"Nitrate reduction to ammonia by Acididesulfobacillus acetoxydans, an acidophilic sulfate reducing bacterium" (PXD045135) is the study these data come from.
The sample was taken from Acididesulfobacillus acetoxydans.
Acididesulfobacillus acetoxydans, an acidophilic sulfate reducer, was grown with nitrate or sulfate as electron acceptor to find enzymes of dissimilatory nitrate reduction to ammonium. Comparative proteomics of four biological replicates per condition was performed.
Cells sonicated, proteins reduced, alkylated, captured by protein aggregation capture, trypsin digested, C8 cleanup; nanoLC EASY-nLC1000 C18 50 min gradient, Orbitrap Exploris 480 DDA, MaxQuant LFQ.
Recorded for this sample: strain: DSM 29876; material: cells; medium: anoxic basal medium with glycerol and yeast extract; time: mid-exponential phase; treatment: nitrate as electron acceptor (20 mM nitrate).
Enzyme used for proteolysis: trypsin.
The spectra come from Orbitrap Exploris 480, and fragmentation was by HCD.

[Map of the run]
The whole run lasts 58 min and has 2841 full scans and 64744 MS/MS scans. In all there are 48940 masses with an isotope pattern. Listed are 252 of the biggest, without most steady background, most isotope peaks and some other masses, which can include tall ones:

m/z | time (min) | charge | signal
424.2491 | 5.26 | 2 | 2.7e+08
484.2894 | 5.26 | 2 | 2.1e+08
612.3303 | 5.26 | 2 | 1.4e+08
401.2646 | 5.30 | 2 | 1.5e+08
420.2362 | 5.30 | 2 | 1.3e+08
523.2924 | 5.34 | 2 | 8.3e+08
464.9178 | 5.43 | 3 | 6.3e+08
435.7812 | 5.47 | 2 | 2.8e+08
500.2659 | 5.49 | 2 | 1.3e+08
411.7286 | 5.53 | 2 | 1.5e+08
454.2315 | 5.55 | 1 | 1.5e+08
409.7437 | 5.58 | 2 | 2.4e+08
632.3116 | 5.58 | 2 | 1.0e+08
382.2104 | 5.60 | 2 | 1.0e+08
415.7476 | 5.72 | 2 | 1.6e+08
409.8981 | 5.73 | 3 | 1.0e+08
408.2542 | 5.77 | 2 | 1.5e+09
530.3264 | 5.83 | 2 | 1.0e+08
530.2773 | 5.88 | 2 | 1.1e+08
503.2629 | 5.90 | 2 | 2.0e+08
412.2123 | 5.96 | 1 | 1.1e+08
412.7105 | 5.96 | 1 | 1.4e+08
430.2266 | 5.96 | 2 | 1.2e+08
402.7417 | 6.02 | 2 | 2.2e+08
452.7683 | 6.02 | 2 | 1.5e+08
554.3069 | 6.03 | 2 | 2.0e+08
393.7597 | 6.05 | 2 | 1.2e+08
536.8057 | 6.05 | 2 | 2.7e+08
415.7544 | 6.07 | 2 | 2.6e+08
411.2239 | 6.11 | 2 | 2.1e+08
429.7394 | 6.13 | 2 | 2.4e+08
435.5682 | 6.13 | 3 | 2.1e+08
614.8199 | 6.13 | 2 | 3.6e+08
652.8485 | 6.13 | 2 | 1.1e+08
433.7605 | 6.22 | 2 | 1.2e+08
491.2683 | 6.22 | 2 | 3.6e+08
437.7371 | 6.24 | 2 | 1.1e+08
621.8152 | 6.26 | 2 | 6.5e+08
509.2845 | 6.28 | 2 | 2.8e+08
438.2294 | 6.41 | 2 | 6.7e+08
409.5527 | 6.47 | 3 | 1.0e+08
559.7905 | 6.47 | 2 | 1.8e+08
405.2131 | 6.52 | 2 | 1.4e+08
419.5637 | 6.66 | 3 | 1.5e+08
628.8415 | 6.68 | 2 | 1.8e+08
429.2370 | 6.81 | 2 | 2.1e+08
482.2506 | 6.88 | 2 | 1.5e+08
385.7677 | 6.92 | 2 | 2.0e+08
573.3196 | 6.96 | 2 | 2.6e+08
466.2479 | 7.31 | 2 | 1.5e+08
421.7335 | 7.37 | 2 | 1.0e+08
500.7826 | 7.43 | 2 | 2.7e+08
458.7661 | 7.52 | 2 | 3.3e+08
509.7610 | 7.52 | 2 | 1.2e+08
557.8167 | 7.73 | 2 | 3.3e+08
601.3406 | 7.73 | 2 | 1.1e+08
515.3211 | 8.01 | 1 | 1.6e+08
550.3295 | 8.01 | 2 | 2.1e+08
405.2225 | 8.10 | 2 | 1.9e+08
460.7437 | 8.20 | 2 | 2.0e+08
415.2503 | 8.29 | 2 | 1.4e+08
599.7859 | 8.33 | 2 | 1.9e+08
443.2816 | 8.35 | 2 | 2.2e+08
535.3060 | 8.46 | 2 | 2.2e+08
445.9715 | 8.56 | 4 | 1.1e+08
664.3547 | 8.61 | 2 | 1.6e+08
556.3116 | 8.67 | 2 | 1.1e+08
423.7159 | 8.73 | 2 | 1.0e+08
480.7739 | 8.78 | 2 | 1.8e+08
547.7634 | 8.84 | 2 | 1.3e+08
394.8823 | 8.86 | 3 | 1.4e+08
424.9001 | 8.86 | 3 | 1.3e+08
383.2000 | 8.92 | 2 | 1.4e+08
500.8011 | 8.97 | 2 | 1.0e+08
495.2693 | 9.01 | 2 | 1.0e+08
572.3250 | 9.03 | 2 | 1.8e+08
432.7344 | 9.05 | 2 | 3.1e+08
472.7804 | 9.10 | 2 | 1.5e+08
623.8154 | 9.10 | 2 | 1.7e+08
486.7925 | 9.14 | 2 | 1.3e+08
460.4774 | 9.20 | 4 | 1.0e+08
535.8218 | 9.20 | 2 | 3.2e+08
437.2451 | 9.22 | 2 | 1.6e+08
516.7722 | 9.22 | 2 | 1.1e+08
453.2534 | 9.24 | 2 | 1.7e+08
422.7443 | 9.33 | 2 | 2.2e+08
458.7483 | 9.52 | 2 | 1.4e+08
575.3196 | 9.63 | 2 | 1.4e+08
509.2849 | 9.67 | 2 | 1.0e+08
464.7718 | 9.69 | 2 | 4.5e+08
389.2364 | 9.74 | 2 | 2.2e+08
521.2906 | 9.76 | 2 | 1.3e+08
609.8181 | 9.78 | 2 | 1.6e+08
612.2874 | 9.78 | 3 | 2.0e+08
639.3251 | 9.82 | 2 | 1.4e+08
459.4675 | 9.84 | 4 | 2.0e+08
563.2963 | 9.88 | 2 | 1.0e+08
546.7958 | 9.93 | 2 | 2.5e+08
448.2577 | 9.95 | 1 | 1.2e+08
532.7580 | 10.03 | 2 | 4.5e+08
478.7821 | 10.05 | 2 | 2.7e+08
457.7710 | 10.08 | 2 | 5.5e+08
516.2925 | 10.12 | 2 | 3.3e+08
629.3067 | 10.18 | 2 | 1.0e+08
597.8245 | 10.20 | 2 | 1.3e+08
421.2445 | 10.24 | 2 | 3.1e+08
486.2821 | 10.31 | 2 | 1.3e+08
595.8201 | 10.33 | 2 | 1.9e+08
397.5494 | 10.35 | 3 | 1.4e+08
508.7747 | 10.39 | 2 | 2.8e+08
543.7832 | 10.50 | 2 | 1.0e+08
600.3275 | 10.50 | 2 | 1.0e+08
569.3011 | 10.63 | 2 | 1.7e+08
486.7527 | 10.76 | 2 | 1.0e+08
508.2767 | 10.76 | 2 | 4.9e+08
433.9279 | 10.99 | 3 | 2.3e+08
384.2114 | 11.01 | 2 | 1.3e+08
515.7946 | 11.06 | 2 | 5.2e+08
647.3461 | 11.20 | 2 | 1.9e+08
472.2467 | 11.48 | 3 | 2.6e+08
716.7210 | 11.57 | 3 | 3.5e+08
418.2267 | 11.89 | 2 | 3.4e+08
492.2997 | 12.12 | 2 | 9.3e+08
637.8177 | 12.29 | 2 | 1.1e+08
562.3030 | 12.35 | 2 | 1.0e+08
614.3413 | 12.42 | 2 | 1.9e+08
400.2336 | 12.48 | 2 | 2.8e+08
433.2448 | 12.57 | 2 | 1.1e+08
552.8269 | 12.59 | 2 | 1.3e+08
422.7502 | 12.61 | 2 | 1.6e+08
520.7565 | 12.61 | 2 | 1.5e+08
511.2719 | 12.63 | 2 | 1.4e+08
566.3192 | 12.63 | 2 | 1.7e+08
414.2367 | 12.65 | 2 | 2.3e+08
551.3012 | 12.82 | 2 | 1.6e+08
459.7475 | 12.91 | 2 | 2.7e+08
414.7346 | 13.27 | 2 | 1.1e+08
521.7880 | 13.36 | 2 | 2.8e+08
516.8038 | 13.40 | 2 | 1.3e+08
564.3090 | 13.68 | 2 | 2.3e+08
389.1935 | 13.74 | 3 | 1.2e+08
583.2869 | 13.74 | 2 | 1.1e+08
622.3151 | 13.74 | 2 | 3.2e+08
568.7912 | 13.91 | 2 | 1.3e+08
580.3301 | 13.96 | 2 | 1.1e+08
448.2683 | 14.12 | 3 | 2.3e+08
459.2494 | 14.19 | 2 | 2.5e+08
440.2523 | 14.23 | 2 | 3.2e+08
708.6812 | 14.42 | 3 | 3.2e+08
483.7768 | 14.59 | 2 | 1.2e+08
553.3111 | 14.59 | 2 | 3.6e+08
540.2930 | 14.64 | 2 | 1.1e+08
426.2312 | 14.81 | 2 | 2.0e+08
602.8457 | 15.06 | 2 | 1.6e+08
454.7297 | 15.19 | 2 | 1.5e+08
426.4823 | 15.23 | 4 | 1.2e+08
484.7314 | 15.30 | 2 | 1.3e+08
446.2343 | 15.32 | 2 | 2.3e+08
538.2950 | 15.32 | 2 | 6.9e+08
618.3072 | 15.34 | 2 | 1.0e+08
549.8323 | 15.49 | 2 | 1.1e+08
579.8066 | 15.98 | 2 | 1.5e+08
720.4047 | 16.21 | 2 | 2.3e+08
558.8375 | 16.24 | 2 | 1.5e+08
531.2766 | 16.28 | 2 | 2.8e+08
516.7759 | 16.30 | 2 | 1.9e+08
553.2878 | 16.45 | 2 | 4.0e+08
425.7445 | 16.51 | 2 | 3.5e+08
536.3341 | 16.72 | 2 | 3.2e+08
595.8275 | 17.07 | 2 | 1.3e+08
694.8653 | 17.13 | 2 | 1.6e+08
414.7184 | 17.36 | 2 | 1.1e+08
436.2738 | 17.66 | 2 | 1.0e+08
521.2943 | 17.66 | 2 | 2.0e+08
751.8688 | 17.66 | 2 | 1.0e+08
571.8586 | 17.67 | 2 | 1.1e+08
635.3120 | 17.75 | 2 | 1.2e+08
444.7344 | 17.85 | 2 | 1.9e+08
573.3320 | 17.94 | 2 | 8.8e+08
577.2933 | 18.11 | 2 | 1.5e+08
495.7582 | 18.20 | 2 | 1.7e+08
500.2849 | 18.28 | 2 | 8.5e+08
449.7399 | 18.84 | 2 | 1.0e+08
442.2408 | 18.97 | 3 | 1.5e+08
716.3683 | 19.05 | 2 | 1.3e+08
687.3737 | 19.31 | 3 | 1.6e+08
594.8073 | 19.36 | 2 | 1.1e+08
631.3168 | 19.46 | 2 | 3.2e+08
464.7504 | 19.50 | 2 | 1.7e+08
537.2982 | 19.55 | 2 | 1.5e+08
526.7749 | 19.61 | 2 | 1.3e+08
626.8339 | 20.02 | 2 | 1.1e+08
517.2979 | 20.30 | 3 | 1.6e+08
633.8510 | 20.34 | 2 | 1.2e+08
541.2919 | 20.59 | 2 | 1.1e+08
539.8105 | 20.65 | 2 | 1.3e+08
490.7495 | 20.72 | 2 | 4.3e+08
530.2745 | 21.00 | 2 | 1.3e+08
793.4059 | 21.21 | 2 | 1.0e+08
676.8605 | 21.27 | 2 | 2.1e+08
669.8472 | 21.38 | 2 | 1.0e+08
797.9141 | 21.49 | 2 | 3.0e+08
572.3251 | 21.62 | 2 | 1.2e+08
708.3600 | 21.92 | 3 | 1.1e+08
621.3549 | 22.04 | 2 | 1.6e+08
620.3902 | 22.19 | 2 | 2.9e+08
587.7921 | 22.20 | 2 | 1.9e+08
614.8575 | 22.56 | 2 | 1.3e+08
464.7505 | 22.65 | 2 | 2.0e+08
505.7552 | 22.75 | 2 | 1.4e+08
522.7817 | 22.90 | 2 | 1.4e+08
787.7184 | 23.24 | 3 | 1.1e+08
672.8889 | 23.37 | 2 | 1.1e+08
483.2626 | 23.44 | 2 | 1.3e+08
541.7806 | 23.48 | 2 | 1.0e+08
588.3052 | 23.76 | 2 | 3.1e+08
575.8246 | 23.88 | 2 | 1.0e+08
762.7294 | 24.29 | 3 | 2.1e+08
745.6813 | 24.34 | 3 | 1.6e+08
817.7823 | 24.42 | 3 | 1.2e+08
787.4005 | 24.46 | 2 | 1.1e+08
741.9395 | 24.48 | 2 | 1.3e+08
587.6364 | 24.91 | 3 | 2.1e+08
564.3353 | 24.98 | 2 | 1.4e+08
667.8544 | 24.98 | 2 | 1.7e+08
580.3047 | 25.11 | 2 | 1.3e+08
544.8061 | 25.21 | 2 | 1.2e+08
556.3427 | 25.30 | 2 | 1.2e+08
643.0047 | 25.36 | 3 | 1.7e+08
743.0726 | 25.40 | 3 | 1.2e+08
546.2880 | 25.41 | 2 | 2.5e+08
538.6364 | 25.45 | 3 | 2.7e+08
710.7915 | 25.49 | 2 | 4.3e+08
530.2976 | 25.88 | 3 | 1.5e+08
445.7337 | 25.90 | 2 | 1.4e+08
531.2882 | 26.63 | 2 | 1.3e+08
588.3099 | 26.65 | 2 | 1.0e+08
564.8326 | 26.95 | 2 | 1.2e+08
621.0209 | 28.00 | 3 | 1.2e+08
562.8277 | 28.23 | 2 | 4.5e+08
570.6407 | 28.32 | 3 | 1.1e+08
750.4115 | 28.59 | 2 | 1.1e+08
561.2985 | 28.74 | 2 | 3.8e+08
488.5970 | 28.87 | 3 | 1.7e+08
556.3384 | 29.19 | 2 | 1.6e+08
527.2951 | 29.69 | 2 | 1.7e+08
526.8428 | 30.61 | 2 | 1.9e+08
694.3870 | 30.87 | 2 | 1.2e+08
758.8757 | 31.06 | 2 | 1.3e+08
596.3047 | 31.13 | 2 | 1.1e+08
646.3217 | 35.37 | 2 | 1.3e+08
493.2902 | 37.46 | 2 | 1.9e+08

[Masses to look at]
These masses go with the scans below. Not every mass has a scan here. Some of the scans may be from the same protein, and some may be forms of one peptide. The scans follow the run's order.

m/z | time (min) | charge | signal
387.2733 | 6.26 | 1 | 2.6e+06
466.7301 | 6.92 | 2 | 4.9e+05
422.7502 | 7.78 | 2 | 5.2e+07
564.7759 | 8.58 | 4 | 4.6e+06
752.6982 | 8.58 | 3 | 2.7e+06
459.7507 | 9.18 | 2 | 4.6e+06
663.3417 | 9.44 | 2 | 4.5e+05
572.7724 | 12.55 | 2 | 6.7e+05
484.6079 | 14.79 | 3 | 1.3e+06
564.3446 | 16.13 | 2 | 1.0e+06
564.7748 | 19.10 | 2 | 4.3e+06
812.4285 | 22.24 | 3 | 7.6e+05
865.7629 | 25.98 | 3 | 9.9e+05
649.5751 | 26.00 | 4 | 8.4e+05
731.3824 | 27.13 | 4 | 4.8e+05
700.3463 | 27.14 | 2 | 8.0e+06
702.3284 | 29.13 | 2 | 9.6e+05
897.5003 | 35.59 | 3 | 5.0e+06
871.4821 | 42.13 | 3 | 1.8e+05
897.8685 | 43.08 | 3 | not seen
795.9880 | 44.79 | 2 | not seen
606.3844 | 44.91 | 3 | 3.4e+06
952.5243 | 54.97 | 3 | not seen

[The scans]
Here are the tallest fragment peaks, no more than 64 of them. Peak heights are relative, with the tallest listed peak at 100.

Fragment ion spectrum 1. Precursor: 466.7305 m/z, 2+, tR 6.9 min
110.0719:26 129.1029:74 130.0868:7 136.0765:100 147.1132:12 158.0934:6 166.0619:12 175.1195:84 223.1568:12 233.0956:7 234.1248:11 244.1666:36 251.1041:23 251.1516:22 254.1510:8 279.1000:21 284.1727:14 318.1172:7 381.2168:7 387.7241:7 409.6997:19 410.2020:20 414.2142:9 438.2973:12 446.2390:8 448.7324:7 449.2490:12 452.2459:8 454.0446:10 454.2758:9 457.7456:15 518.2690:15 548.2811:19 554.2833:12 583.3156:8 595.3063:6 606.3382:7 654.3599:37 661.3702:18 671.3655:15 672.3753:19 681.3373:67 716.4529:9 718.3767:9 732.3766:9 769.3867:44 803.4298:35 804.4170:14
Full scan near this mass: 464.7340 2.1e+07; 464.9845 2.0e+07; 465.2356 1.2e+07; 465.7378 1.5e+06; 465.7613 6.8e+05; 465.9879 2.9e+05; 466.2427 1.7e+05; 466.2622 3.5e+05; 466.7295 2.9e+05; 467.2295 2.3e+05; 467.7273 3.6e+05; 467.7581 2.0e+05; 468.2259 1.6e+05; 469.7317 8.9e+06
Matched peaks:
- immonium Y, 136.0765
- y1-18, 129.1029
- y7, 769.3867
- y6, 654.3599
- immonium H, 110.0719
- a2, 251.1041
- b2, 279.1000
- y2, 284.1727
- y1, 147.1132
- y4, 454.2758
- y1-17, 130.0868
Leading candidate: YDAEGLHK (0.99)
Protein: Patatin/Phospholipase A2-related protein (DEACI_1109, A0A8S0XAY1)

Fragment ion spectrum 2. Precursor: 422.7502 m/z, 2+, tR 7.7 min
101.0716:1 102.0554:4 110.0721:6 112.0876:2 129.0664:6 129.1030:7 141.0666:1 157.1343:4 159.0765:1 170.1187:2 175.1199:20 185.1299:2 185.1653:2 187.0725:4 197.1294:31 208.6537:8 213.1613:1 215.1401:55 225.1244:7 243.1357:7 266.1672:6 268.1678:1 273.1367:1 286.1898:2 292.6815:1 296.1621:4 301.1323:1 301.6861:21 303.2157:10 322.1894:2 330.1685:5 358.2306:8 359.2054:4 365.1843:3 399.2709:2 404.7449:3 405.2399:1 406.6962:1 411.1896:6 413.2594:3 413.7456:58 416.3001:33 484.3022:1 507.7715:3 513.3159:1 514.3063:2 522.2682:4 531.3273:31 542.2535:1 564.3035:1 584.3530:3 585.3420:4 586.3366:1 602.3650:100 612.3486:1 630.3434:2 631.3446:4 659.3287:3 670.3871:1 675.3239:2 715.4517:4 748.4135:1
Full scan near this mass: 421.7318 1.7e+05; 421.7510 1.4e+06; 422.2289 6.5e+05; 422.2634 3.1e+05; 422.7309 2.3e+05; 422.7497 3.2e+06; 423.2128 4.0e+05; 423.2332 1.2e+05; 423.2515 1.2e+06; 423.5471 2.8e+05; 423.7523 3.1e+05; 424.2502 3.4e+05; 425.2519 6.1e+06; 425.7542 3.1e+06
Matched peaks:
- y5, 602.3650
- prec-18^2+, 413.7456
- a2, 215.1401
- y3, 416.3001
- y4, 531.3273
- y5^2+, 301.6861
- y1, 175.1199
- y2, 303.2157
- y6^2+, 358.2306
- b2, 243.1357
- b2-18, 225.1244
- y4^2+, 266.1672
- b4-18, 411.1896
- a1, 102.0554
- b3-18, 296.1621
- internal-AD, 187.0725
- y5-17, 585.3420
- y6, 715.4517
- y5-18, 584.3530
- y3-17, 399.2709
- y2-17, 286.1898
- immonium R-17, 112.0876
- y4-17, 514.3063
- y4-18, 513.3159
- y5-18^2+, 292.6815
- b6, 670.3871
- internal-AD-28, 159.0765
Leading candidate: EIADLKR (0.99)
Protein: Quinolinate synthase (nadA, A0A8S0X3A6)
Another precursor seems to contribute: AIHYPSR, 2+, precursor 422.23. Ions: b2 185.1299, b3 322.1894, y3 359.2054, y4 522.2682, y5 659.3287

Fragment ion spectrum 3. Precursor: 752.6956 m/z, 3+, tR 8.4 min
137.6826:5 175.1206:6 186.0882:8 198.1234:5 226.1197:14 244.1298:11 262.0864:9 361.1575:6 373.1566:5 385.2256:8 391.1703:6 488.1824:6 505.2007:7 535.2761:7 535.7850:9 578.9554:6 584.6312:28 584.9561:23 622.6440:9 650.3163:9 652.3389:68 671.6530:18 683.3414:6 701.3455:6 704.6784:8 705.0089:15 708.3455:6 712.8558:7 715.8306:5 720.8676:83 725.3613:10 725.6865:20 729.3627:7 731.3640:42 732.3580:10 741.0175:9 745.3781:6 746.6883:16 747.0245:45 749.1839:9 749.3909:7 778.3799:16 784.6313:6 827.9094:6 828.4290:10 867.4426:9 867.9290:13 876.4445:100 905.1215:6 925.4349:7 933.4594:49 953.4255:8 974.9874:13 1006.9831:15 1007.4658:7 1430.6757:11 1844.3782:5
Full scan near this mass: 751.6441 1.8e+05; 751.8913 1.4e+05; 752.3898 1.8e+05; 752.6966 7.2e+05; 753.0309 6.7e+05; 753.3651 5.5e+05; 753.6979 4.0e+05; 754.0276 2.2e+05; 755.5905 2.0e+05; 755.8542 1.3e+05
Matched peaks:
- y17^2+, 876.4445
- y14^2+, 720.8676
- y13^2+, 652.3389
- y18^2+, 933.4594
- prec-17^3+, 747.0245
- prec-64^3+, 731.3640
- y19^3+, 671.6530
- y15^2+, 778.3799
- prec-18^3+, 746.6883
- y20^3+ 13C, 705.0089
- y19^2+, 1006.9831
- b3-18, 226.1197
- y19-64^2+, 974.9874
- y17-17^2+, 867.9290
- b3, 244.1298
- y17-18^2+, 867.4426
- internal-M[Oxidation]N, 262.0864
- y7^2+, 385.2256
- b9, 953.4255
- y20^3+, 704.6784
- y11^2+, 535.2761
- b5, 505.2007
- y1, 175.1206
- y16^2+, 827.9094
- b5-17, 488.1824
- b4, 391.1703
- internal-VM[Oxidation]N, 361.1575
- b4-18, 373.1566
Leading candidate: GSVM[Oxidation]NPVDHPHGGGEGRNPIGR (0.90)
Protein: Large ribosomal subunit protein uL2 (rplB, A0A8S0WLR4)

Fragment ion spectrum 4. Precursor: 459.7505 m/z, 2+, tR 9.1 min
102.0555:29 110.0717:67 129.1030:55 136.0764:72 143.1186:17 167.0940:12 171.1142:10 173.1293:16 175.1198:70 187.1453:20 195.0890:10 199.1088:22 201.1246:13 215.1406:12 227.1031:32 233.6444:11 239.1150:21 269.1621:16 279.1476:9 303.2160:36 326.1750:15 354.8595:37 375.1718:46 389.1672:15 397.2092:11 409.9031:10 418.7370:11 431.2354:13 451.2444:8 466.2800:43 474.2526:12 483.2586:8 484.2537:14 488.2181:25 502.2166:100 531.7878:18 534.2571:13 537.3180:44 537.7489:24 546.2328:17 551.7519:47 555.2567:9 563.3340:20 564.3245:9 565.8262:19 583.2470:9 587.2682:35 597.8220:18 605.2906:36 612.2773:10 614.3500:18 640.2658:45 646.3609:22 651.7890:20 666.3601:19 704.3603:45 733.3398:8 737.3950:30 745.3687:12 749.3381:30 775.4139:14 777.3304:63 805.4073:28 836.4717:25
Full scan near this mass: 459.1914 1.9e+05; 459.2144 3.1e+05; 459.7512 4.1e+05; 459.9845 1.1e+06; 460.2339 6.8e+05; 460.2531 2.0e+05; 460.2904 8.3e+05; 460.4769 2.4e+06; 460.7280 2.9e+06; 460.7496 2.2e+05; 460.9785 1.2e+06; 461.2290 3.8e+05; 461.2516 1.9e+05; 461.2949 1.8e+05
Matched peaks:
- y1, 175.1198
- y6, 704.3603
- y5, 605.2906
- immonium E, 102.0555
- y7, 805.4073
- a2, 187.1453
- y4, 534.2571
- b2, 215.1406
Leading candidate: ITVAEETR (0.99)
Protein: Quinolinate synthase (nadA, A0A8S0X3A6)

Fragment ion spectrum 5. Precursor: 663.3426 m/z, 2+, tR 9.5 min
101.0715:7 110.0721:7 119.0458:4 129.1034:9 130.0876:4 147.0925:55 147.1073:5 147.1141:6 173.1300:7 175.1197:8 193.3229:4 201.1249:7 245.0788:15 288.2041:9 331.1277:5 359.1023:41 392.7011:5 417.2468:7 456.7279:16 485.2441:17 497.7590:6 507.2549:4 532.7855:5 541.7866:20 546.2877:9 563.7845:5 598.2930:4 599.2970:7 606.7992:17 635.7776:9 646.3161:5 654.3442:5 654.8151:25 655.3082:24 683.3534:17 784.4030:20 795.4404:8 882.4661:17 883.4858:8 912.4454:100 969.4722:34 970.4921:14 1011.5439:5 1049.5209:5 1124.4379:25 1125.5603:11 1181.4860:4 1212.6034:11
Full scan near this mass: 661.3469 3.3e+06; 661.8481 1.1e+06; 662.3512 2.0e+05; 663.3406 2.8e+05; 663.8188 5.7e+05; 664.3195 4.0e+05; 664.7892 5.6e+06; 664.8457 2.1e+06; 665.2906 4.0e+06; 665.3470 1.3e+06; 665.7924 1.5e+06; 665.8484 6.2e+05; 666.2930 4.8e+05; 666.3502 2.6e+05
Matched peaks:
- y7, 882.4661
- y10^2+, 606.7992
- y10, 1212.6034
- y9, 1125.5603
- y1-18, 129.1034
- y6, 795.4404
- immonium Q, 101.0715
- a2, 173.1300
- b2, 201.1249
- y1, 147.1141
- prec-18^2+, 654.3442
- y10-17^2+, 598.2930
- y1-17, 130.0876
Leading candidate: ISDQSSYRIEK (0.99)
Protein: Probable butyrate kinase (buk, A0A8S0WVZ8)

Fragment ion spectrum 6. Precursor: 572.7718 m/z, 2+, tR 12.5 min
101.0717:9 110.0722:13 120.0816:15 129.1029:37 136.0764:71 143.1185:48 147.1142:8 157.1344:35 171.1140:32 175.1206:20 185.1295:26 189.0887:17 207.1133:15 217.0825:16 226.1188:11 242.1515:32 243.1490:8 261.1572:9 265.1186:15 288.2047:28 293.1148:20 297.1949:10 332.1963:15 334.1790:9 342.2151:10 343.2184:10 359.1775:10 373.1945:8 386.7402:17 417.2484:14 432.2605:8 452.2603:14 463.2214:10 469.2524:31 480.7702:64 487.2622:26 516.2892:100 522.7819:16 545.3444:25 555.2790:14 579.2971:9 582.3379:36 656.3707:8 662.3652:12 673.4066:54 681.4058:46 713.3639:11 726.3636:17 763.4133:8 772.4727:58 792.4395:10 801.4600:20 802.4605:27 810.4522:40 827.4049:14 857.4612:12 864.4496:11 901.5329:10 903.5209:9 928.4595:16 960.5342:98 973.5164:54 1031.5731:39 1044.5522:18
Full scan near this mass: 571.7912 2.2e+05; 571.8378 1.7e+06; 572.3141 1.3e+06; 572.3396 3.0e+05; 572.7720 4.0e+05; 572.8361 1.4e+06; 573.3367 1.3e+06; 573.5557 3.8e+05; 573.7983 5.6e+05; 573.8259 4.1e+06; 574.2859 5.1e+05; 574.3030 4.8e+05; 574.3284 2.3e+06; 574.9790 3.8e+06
Matched peaks:
- y1, 175.1206
- y6, 726.3636
- a2, 189.0887
- b2, 217.0825
- y8, 928.4595
- immonium F, 120.0816
- y7, 827.4049
- y6-64, 662.3652
- y5, 579.2971
- y4, 432.2605
- y7-64, 763.4133
Leading candidate: SETTFM[Oxidation]GVTR (0.90)
Protein: 4Fe-4S ferredoxin-type iron-sulfur binding domain profile (DEACI_1461, A0A8S0X5C5)
Another precursor seems to contribute: VAYEVLHAGGK, 2+, precursor 572.31. Ions: y1 147.1142, b2 171.1140, y3 261.1572, y4 332.1963, b3 334.1790, b4 463.2214, y5 469.2524, y6 582.3379, y7 681.4058, y8 810.4522, y9 973.5164, y10 1044.5522

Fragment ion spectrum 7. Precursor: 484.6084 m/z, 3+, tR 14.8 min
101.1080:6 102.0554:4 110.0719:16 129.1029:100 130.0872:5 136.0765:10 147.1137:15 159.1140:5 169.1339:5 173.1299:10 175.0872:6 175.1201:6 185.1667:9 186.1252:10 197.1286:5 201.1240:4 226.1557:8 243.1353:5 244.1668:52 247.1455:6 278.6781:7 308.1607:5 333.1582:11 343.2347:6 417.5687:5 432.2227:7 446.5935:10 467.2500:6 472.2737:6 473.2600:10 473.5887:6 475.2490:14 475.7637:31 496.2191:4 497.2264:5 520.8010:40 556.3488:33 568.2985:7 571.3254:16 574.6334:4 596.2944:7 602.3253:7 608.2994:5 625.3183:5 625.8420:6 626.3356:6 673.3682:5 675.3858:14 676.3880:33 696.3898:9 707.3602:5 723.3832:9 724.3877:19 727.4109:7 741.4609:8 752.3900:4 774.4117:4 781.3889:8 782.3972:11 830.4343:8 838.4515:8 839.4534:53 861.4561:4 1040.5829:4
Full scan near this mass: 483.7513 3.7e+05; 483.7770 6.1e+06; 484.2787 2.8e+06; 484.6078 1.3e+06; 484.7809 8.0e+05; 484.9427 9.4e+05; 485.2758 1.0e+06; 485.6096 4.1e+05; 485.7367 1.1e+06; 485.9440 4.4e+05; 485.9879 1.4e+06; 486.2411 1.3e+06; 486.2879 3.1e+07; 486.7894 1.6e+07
Matched peaks:
- y1-18, 129.1029
- y10^2+, 520.8010
- y6, 556.3488
- y11^2+, 571.3254
- y1, 147.1137
- y13^3+, 446.5935
- y8, 741.4609
- y6^2+, 278.6781
- y9^2+, 472.2737
- immonium K, 101.1080
- y1-17, 130.0872
- y2-17, 201.1240
Leading candidate: NPVTPW[Oxidation]GKPALGAK (0.40); else other (0.60)
Protein: Large ribosomal subunit protein uL2 (rplB, A0A8S0WLR4), if the peptide is right

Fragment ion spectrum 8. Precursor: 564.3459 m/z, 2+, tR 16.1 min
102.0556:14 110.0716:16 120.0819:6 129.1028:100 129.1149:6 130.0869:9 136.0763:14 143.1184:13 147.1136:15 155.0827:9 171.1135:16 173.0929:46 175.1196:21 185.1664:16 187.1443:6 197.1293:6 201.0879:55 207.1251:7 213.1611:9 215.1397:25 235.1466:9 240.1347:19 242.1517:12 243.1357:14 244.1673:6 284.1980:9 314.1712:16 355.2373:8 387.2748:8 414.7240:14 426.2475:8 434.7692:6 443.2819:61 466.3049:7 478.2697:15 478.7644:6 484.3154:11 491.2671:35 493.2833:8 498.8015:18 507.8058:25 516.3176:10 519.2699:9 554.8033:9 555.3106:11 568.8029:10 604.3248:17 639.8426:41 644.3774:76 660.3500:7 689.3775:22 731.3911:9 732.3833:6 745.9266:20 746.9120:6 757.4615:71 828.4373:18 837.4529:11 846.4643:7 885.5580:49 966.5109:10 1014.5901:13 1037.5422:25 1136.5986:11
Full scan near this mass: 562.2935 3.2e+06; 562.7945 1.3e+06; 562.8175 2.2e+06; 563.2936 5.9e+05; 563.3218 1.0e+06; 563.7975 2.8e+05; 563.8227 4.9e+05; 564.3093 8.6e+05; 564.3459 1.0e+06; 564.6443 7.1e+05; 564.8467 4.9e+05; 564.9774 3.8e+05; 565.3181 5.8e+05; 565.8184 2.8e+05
Matched peaks:
- y5, 644.3774
- y6, 757.4615
- y7^2+, 443.2819
- y7, 885.5580
- a2, 215.1397
- y8^2+, 507.8058
- y1, 175.1196
- y8-18^2+, 498.8015
- immonium E, 102.0556
- b2, 243.1357
- b4, 484.3154
- y4, 516.3176
- y3, 387.2748
- b4-18, 466.3049
- y7-17^2+, 434.7692
- immonium R, 129.1149
Leading candidate: IEKIQEVLR (0.99)
Protein: Probable butyrate kinase (buk, A0A8S0WVZ8)
Another precursor seems to contribute: AELVAAVAEKTDMSKK, 3+, precursor 564.31. Ions: y1 147.1136, b2 201.0879, b3 314.1712, y4 493.2833, y7 837.4529, y9 1037.5422, y10 1136.5986

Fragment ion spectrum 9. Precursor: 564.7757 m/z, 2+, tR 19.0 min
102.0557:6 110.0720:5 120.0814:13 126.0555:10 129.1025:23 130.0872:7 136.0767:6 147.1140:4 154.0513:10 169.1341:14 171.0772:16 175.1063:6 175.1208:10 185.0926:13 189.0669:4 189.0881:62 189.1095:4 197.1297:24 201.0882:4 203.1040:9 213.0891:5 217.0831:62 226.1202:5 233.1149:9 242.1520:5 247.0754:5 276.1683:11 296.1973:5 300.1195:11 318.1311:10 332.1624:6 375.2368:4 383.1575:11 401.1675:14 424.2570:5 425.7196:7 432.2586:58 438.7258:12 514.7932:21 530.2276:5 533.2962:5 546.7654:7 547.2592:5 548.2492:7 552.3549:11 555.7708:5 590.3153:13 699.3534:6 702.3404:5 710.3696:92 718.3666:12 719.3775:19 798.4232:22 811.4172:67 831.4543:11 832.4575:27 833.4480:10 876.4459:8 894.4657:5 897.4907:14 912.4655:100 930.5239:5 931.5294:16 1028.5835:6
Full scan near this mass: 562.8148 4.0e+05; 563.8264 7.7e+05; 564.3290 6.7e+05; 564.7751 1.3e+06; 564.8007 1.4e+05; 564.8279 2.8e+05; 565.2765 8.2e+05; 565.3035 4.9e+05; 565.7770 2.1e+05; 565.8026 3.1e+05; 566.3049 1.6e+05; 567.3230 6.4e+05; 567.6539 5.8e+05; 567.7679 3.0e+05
Relative to scan 6, this peptide measures about 15.99 Da lighter. The peaks in common include scan 6's b2, y1 and y4. Moved by the same mass: that scan's y6 to 710.3696, y7 to 811.4172, y8 to 912.4655.
Matched peaks:
- y8, 912.4655
- y6, 710.3696
- y7, 811.4172
- a2, 189.0881
- b2, 217.0831
- y4, 432.2586
- b4-18, 401.1675
- immonium F, 120.0814
- internal-TT-18, 185.0926
- y2, 276.1683
- b3-18, 300.1195
- b3, 318.1311
- y1, 175.1208
- internal-TT, 203.1040
- immonium E, 102.0557
- prec-18^2+, 555.7708
- y3, 375.2368
Leading candidate: SETTFMGVTR (0.99)
Protein: 4Fe-4S ferredoxin-type iron-sulfur binding domain profile (DEACI_1461, A0A8S0X5C5)
Another precursor seems to contribute: VPVIQGGMAVR, 2+, precursor 563.83. Ions: b2 197.1297, b3 296.1973, y6 590.3153, y7 718.3666, y8 831.4543, y9 930.5239

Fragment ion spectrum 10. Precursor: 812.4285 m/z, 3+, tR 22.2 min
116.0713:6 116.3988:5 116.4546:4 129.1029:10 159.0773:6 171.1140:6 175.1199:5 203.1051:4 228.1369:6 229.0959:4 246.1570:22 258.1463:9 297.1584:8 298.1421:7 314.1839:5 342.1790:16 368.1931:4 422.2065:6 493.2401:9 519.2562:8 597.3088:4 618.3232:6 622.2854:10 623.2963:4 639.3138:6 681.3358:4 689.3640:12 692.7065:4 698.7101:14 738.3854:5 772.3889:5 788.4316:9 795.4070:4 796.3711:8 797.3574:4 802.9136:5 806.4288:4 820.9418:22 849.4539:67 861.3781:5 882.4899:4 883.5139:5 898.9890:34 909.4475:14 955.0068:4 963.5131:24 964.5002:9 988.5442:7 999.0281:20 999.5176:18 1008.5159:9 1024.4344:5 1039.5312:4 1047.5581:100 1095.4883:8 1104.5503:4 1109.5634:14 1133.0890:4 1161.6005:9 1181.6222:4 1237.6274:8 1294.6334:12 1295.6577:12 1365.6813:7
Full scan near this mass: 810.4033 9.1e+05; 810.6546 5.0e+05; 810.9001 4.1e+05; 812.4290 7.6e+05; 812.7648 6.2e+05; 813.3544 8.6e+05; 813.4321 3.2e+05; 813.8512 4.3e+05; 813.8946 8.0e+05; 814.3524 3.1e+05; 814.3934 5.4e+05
Matched peaks:
- y21^2+, 1047.5581
- y17^2+, 849.4539
- y18^2+, 898.9890
- y19^2+, 963.5131
- y16^2+, 820.9418
- y2, 246.1570
- y20^2+, 999.0281
- b4, 342.1790
- y7, 689.3640
- b7-17, 622.2854
- y24^2+, 1161.6005
- b6-17, 493.2401
- y8, 788.4316
- y5, 519.2562
- y10, 988.5442
- internal-PAE, 298.1421
- b2, 171.1140
- b7, 639.3138
- b5-17, 422.2065
- y6, 618.3232
- b3, 228.1369
- y1, 175.1199
- a4, 314.1839
- b8, 738.3854
- prec-18^3+, 806.4288
- y19-17^2+, 955.0068
- internal-GGN, 229.0959
- y23^2+, 1133.0890
- b9, 795.4070
Leading candidate: LGGNPAEVGPGQRVDTVVAVGTDAR (0.99)
Protein: Uncharacterized protein (DEACI_1126, A0A8S0VW83)
Another precursor seems to contribute: SAVAGGATVIDNSSAFR, 2+, precursor 811.91. Ions: b2 159.0773, b3 258.1463, y6 681.3358, y8 909.4475, y9 1008.5159, y10 1109.5634, y12 1237.6274, y14 1365.6813

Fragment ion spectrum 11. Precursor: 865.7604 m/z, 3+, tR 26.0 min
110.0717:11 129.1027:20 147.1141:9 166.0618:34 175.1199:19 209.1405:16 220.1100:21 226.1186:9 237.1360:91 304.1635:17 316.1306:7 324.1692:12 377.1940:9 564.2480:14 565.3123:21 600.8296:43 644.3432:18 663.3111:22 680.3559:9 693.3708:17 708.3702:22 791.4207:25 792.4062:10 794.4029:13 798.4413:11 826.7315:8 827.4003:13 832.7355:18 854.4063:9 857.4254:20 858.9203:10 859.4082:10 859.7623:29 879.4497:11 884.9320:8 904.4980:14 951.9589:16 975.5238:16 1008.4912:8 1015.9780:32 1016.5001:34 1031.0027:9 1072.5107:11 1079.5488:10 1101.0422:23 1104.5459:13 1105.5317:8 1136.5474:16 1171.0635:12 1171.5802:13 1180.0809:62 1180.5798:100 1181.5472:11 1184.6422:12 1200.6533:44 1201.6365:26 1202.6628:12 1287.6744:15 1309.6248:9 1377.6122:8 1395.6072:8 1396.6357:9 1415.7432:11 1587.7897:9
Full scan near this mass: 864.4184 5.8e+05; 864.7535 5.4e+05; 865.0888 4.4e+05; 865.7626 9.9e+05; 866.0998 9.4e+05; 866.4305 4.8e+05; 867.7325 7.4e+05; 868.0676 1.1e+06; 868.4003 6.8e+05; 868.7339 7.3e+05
Matched peaks:
- y23^2+ 13C, 1180.5798
- b2, 237.1360
- y23^2+, 1180.0809
- y10, 1200.6533
- y10^2+, 600.8296
- y19^2+, 1015.9780
- prec-18^3+, 859.7623
- y6, 791.4207
- y21^2+, 1101.0422
- y5, 663.3111
- y13^2+, 708.3702
- b6, 565.3123
- y1, 175.1199
- y24^3+, 832.7355
- y11^2+, 644.3432
- y2, 304.1635
- b8, 693.3708
- y8, 975.5238
- y17^2+, 951.9589
- y22^2+, 1136.5474
- a2, 209.1405
- y11, 1287.6744
- y7, 904.4980
- y4, 564.2480
- y15^2+, 794.4029
- y23-17^2+, 1171.5802
- y23-18^2+, 1171.0635
- b3, 324.1692
- y20^2+, 1072.5107
- b9, 879.4497
- immonium H, 110.0717
- y13, 1415.7432
- y16^2+, 858.9203
- y15, 1587.7897
- internal-PQ, 226.1186
- b4-18, 377.1940
- b15-18, 1377.6122
- b10, 1008.4912
- internal-WE, 316.1306
Leading candidate: VHSAGIGAWEGDGASPQALKVMEER (0.99)
Protein: Protein-tyrosine-phosphatase (DEACI_0369, A0A8S0WE07)

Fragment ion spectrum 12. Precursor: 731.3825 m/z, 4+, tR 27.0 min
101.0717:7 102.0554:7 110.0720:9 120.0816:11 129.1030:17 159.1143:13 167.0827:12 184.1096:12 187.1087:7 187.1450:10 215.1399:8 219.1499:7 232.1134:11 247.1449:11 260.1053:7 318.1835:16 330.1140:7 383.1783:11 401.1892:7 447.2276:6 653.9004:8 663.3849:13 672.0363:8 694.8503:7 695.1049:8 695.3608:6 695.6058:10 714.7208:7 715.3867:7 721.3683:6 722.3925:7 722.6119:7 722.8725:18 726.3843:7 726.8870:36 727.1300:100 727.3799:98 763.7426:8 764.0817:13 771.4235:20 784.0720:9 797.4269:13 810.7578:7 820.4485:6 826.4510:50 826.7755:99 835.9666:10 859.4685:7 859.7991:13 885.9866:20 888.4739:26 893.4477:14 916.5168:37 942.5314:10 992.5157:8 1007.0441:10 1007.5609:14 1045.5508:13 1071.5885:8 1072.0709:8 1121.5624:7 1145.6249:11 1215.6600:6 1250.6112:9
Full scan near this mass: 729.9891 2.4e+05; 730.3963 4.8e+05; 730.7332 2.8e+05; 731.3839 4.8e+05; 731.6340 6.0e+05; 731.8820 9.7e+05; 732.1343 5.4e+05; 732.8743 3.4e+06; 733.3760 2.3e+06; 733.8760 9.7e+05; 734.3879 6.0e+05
Matched peaks:
- prec-17^4+, 727.1300
- prec-17^4+ 13C, 727.3799
- y14-18^2+, 826.4510
- prec-18^4+, 726.8870
- y23^3+, 888.4739
- y13^2+, 771.4235
- y15^2+, 885.9866
- y1-18, 129.1030
- y11^2+, 663.3849
- y19^3+ 13C, 764.0817
- y22^3+ 13C, 859.7991
- y20^3+, 797.4269
- a2, 232.1134
- immonium F, 120.0816
- y16^2+, 942.5314
- y17^2+, 1007.0441
- y18^2+, 1071.5885
- y19^3+, 763.7426
- a1, 101.0717
- y18^3+, 714.7208
- b3-17, 330.1140
- y22^3+, 859.4685
- immonium E, 102.0554
- b2, 260.1053
Leading candidate: QMSVSTFEEITKSEPERSLTEPLRK (0.90)
Protein: Large ribosomal subunit protein uL2 (rplB, A0A8S0WLR4)

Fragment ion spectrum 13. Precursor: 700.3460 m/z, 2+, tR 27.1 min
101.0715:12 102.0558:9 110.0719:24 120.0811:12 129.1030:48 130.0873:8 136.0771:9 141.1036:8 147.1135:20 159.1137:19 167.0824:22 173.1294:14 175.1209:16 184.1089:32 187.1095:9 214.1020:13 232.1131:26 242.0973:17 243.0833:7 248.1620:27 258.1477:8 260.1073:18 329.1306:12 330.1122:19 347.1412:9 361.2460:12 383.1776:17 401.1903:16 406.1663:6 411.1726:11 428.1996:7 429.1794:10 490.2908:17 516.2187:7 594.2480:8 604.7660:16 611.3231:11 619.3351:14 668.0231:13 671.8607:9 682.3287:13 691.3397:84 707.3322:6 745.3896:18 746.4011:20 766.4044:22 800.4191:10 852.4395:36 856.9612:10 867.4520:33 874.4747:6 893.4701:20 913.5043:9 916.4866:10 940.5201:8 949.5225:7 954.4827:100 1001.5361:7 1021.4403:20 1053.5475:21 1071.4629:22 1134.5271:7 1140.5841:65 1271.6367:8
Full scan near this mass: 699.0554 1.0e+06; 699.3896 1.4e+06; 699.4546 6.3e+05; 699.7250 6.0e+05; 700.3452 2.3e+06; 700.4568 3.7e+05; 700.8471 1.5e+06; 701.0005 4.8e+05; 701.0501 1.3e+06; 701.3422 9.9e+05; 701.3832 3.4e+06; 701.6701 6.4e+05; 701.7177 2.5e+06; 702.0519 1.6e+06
Matched peaks:
- y8, 954.4827
- prec-18^2+, 691.3397
- y10, 1140.5841
- y1-18, 129.1030
- y7, 867.4520
- y2, 248.1620
- a2, 232.1131
- y6, 766.4044
- y9, 1053.5475
- b9-18, 1021.4403
- y1, 147.1135
- b3-17, 330.1122
- internal-SV-28, 159.1137
- b2, 260.1073
- b2-18, 242.0973
- y4, 490.2908
- y5, 619.3351
- y3, 361.2460
- b3-18, 329.1306
- immonium F, 120.0811
- a1, 101.0715
- b4-17, 429.1794
- b3, 347.1412
- immonium E, 102.0558
- internal-SV, 187.1095
- y1-17, 130.0873
- y11, 1271.6367
- b2-17, 243.0833
- b4-18, 428.1996
- b10-18, 1134.5271
- b5-17, 516.2187
- internal-FEE, 406.1663
Leading candidate: QMSVSTFEEITK (0.99)
Protein: Large ribosomal subunit protein uL2 (rplB, A0A8S0WLR4)

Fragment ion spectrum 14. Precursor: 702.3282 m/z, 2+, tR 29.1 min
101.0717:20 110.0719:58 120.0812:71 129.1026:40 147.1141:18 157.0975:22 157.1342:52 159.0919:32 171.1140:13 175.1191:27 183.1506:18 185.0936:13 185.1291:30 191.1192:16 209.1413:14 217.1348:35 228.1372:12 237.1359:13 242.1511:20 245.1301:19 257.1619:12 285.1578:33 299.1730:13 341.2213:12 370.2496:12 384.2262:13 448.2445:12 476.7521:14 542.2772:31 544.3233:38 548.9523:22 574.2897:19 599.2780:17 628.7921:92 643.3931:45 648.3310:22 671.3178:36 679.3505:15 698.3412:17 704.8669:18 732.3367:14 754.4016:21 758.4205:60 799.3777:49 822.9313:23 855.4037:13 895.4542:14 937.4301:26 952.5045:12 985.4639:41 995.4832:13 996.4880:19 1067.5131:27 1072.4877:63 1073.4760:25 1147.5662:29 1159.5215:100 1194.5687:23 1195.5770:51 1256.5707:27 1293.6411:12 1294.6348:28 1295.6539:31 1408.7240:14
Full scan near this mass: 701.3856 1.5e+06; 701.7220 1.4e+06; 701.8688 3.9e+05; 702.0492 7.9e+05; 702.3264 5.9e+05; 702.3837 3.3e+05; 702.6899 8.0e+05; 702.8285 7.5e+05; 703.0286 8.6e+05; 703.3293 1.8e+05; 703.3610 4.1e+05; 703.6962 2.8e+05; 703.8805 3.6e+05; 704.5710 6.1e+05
Matched peaks:
- y9, 1159.5215
- y10^2+, 628.7921
- immonium F, 120.0812
- y8, 1072.4877
- y6, 799.3777
- y7, 985.4639
- y5, 671.3178
- a2, 217.1348
- immonium W, 159.0919
- y4, 542.2772
- y1, 175.1191
- y10, 1256.5707
- immonium Q, 101.0717
- b2, 245.1301
Leading candidate: FPSSWQEGFYR (0.99)
Protein: DsrE/DsrF-like family (DEACI_1552, A0A8S0W884)
Another precursor seems to contribute: LAGGVAVIQVGAATETEMKEK, 3+, precursor 701.38. Ions: y1 147.1141, b2 185.1291, b3 242.1511, b4 299.1730, y8 995.4832, y11 1194.5687, y12 1293.6411

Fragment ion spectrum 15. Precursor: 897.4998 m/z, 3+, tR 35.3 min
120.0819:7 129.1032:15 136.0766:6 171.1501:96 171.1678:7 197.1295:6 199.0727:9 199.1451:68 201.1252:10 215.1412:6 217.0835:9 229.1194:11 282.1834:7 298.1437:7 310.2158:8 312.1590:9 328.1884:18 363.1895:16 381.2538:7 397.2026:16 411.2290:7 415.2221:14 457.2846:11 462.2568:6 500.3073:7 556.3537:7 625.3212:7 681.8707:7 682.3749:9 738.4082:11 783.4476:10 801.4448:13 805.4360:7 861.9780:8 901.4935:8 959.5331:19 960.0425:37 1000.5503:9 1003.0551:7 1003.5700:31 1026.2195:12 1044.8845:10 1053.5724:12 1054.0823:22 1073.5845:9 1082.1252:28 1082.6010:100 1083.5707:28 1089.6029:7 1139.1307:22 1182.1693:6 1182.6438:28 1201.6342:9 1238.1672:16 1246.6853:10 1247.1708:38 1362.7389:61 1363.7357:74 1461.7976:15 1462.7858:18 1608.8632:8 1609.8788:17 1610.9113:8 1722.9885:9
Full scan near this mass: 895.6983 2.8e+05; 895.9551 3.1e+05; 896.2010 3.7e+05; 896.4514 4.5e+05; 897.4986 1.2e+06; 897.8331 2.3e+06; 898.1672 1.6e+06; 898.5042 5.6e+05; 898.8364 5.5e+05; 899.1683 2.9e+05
Matched peaks:
- b11, 1082.6010
- a2, 171.1501
- y12 13C, 1363.7357
- b2, 199.1451
- y12, 1362.7389
- y17^2+ 13C, 960.0425
- y19^2+ 13C, 1054.0823
- y17^2+, 959.5331
- b3, 328.1884
- b4-18, 397.2026
- y23-17^2+, 1238.1672
- y3, 363.1895
- y13, 1461.7976
- y1-18, 129.1032
- b4, 415.2221
- y19^2+, 1053.5724
- internal-VE, 229.1194
- internal-PVLF, 457.2846
- y6, 738.4082
- internal-SL, 201.1252
- y23^2+, 1246.6853
- y20-17^2+, 1073.5845
- internal-ES, 217.0835
- internal-ES-18, 199.0727
- y12^2+ 13C, 682.3749
- internal-VPD, 312.1590
- y14, 1608.8632
- internal-PVL, 310.2158
- internal-PVLFV, 556.3537
- y12^2+, 681.8707
- y5, 625.3212
- immonium F, 120.0819
- y18^2+, 1003.0551
- y4, 462.2568
- internal-PV, 197.1295
- immonium Y, 136.0766
- y22^2+, 1182.1693
Leading candidate: VVESLGTSPVLFVPDKNLGLYVSEK (0.99)
Protein: Quinolinate synthase (nadA, A0A8S0X3A6)

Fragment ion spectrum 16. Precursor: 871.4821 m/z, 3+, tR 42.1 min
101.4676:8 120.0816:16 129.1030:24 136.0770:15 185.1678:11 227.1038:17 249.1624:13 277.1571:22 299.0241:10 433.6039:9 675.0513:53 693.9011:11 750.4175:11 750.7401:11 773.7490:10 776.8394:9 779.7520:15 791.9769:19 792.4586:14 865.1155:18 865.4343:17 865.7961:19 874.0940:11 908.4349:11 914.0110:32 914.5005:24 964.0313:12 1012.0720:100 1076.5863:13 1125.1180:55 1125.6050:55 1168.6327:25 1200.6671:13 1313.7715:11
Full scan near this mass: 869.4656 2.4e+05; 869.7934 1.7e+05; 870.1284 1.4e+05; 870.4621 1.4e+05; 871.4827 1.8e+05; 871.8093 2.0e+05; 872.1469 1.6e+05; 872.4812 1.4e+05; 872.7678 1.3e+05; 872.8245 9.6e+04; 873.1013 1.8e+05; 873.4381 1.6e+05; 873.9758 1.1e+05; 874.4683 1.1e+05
Matched peaks:
- y19^2+, 1012.0720
- y21^2+, 1125.1180
- b21-18^2+, 1125.6050
- y17^2+, 914.0110
- y22^2+, 1168.6327
- b2, 277.1571
- prec-17^3+, 865.7961
- y15^2+, 791.9769
- internal-PE, 227.1038
- immonium Y, 136.0770
- a2, 249.1624
- y20^2+, 1076.5863
- y21^3+, 750.4175
Leading candidate: IYSPEPVEDTDVLIVGERIAALGR (0.90)
Protein: Isoaspartyl dipeptidase (DEACI_2068, A0A8S0WFW3)

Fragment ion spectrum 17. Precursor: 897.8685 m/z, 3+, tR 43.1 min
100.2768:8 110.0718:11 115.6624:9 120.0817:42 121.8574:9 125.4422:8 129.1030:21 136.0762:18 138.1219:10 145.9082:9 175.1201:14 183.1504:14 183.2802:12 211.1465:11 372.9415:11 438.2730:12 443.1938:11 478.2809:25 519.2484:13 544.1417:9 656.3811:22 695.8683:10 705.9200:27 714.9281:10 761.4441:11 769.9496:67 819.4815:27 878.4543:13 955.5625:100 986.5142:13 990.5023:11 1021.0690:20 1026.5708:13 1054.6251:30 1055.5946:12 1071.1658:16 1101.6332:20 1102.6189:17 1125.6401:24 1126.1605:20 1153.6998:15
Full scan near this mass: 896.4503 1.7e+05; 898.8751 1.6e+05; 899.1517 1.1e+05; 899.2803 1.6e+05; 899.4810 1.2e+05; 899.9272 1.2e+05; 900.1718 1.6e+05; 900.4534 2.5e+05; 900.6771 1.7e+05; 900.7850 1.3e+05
Matched peaks:
- y9, 955.5625
- b14^2+, 769.9496
- y10, 1054.6251
- b15^2+, 819.4815
- b13^2+, 705.9200
- y9^2+, 478.2809
- b12^2+, 656.3811
- b10, 1101.6332
- y20^2+, 1071.1658
- y11, 1153.6998
- y1, 175.1201
- internal-LP-28, 183.1504
- internal-PLVQ, 438.2730
- immonium H, 110.0718
- b14-17^2+, 761.4441
- internal-LP, 211.1465
Leading candidate: ANHLDPARLLPLVQVVPAGITEIVR (0.90)
Protein: DsrE/DsrF-like family (DEACI_1552, A0A8S0W884)

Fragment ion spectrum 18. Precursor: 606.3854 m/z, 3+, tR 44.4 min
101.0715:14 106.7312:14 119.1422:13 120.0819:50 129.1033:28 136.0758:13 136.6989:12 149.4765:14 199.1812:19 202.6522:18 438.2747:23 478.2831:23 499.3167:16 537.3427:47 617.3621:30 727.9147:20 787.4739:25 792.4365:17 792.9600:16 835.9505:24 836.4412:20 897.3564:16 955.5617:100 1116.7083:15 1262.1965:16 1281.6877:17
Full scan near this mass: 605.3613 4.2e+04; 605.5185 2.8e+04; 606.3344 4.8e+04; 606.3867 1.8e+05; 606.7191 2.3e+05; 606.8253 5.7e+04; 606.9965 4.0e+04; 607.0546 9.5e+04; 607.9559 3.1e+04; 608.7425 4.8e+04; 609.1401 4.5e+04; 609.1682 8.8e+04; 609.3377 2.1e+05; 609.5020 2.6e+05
Matched peaks:
- y9, 955.5617
- internal-PLVQV, 537.3427
- y5, 617.3621
- y7, 787.4739
- y9^2+, 478.2831
- a2, 199.1812
- immonium Q, 101.0715
Leading candidate: LLPLVQVVPAGITEIVR (0.60); else other (0.40)
Protein: DsrE/DsrF-like family (DEACI_1552, A0A8S0W884), if the peptide is right

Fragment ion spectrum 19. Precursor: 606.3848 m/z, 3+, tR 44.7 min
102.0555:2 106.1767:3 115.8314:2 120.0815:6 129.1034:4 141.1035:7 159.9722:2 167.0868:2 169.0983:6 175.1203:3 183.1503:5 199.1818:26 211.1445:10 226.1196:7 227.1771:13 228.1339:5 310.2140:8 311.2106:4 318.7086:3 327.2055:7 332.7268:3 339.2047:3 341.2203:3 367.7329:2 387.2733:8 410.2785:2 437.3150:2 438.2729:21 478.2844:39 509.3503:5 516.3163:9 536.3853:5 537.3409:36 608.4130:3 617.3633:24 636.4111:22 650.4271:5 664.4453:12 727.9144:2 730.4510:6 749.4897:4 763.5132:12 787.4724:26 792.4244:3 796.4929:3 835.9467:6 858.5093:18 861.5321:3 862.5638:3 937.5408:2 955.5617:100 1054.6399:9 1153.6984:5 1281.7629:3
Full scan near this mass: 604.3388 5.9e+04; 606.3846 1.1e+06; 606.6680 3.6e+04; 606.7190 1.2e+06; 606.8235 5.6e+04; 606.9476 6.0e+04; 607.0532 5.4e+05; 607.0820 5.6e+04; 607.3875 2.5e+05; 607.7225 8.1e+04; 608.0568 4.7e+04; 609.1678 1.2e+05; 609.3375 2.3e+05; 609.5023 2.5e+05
Against scan 17, this peptide measures about 874.45 Da lighter. Recurring here: scan 17's y1, y9, y9^2+, y10 and y11. Shifted by that mass: scan 17's b10 to 227.1771 (b2 here).
Matched peaks:
- y9, 955.5617
- y9^2+, 478.2844
- internal-PLVQV, 537.3409
- a2, 199.1818
- y7, 787.4724
- y5, 617.3633
- internal-PLVQVV, 636.4111
- internal-PLVQ, 438.2729
- y8, 858.5093
- b2, 227.1771
- b6, 664.4453
- b7, 763.5132
- internal-LP, 211.1445
- y4, 516.3163
- y10, 1054.6399
- internal-PLV, 310.2140
- y3, 387.2733
- internal-PA-28, 141.1035
- internal-PAG, 226.1196
- internal-VQV, 327.2055
- internal-PA, 169.0983
- y6, 730.4510
- b5, 536.3853
- y11, 1153.6984
- internal-VQ, 228.1339
- internal-LP-28, 183.1503
- internal-PAGI, 339.2047
- y12, 1281.7629
- y1, 175.1203
- internal-LVQ, 341.2203
- b4, 437.3150
- immonium E, 102.0555
Leading candidate: LLPLVQVVPAGITEIVR (0.99)
Protein: DsrE/DsrF-like family (DEACI_1552, A0A8S0W884)

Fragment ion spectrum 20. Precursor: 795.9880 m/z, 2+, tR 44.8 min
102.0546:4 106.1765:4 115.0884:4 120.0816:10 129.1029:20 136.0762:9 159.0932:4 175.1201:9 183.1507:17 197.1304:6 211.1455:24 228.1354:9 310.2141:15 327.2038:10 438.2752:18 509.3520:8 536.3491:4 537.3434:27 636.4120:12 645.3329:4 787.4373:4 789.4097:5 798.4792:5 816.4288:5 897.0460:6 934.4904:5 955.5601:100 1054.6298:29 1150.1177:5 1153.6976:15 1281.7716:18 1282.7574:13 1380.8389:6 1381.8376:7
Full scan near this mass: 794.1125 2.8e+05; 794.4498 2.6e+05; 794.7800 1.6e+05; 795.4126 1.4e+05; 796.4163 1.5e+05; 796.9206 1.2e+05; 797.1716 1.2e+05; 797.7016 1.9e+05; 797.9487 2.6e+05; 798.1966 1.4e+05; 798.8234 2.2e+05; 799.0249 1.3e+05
Relative to scan 19, this peptide measures about 226.17 Da lighter. Shared peaks include scan 19's y1, y9, y10, y11 and y12. Shifted by that mass: scan 19's b4 to 211.1455 (b2 here), b5 to 310.2141 (b3 here), b6 to 438.2752 (b4 here), b7 to 537.3434 (b5 here).
Matched peaks:
- y9, 955.5601
- y10, 1054.6298
- b5, 537.3434
- b2, 211.1455
- y12, 1281.7716
- b4, 438.2752
- a2, 183.1507
- b3, 310.2141
- y11, 1153.6976
- b6, 636.4120
- internal-VQV, 327.2038
- internal-VQ, 228.1354
- y1, 175.1201
- y13 13C, 1381.8376
- y13, 1380.8389
- internal-VP, 197.1304
- immonium E, 102.0546
Leading candidate: PLVQVVPAGITEIVR (0.90)
Protein: DsrE/DsrF-like family (DEACI_1552, A0A8S0W884)

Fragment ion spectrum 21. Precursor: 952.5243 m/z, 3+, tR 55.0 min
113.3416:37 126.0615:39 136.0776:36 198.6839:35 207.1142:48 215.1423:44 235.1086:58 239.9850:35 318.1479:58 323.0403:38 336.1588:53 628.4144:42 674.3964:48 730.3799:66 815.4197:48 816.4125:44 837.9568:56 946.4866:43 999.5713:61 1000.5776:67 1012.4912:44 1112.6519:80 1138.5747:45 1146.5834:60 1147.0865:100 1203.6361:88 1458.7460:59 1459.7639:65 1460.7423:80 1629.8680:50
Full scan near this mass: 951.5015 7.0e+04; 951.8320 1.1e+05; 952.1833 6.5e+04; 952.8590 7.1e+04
Matched peaks:
- b10, 1112.6519
- b9 13C, 1000.5776
- b9, 999.5713
- y13-17, 1458.7460
- y15^2+, 815.4197
- b6, 674.3964
- y6, 628.4144
Leading candidate: RVSFLAPVEIIPGEEEMESLVLGALR selected as M+1 (0.60); else other (0.40)
Protein: Probable butyrate kinase (buk, A0A8S0WVZ8), if the peptide is right

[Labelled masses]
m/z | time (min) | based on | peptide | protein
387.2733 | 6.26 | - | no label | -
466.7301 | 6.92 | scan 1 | YDAEGLHK | Patatin/Phospholipase A2-related protein (A0A8S0XAY1)
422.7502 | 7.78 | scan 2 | EIADLKR | nadA
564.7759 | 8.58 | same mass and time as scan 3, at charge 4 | GSVM[Oxidation]NPVDHPHGGGEGRNPIGR | rplB
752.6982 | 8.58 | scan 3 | GSVM[Oxidation]NPVDHPHGGGEGRNPIGR | rplB
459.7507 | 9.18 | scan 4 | ITVAEETR | nadA
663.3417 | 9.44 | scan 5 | ISDQSSYRIEK | buk
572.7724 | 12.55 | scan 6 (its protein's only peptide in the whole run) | SETTFM[Oxidation]GVTR | 4Fe-4S ferredoxin-type iron-sulfur binding domain profile (A0A8S0X5C5) (rests on one peptide)
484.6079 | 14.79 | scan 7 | NPVTPW[Oxidation]GKPALGAK (only a guess) | rplB, if the peptide is right
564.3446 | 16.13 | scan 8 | IEKIQEVLR | buk
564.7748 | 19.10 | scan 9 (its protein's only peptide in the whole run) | SETTFMGVTR | 4Fe-4S ferredoxin-type iron-sulfur binding domain profile (A0A8S0X5C5) (rests on one peptide)
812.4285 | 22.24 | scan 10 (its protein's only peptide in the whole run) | LGGNPAEVGPGQRVDTVVAVGTDAR | Uncharacterized protein (A0A8S0VW83) (rests on one peptide)
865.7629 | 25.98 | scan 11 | VHSAGIGAWEGDGASPQALKVMEER | Protein-tyrosine-phosphatase (A0A8S0WE07)
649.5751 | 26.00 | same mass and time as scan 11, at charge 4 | VHSAGIGAWEGDGASPQALKVMEER | Protein-tyrosine-phosphatase (A0A8S0WE07)
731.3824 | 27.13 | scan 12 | QMSVSTFEEITKSEPERSLTEPLRK | rplB
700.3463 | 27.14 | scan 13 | QMSVSTFEEITK | rplB
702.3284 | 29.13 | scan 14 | FPSSWQEGFYR | DsrE/DsrF-like family (A0A8S0W884)
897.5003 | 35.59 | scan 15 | VVESLGTSPVLFVPDKNLGLYVSEK | nadA
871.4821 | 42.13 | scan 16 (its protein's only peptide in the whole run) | IYSPEPVEDTDVLIVGERIAALGR | Isoaspartyl dipeptidase (A0A8S0WFW3) (rests on one peptide)
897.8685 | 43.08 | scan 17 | ANHLDPARLLPLVQVVPAGITEIVR | DsrE/DsrF-like family (A0A8S0W884)
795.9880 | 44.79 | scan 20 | PLVQVVPAGITEIVR | DsrE/DsrF-like family (A0A8S0W884)
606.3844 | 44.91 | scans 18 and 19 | LLPLVQVVPAGITEIVR | DsrE/DsrF-like family (A0A8S0W884)
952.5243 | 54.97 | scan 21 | RVSFLAPVEIIPGEEEMESLVLGALR selected as M+1 (uncertain) | buk, if the peptide is right

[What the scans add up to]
- Scans 2, 4 and 15: 3 peptides of Quinolinate synthase (nadA, A0A8S0X3A6). These scans cover residues 16-22, 142-166 and 288-295 of its 309 residues.
- Scans 3, 12 and 13: 3 peptides of Large ribosomal subunit protein uL2 (rplB, A0A8S0WLR4). These scans cover residues 15-39 and 222-243 of its 275 residues. Scan 7 may belong here too.
- Scans 5 and 8: 2 peptides of Probable butyrate kinase (buk, A0A8S0WVZ8). These scans cover residues 78-94 of its 390 residues. Scan 21 may belong here too.
- Scans 14, 17, 19 and 20: 4 peptides of DsrE/DsrF-like family (DEACI_1552, A0A8S0W884). These scans cover residues 59-69 and 94-118 of its 129 residues. Scan 18 may belong here too.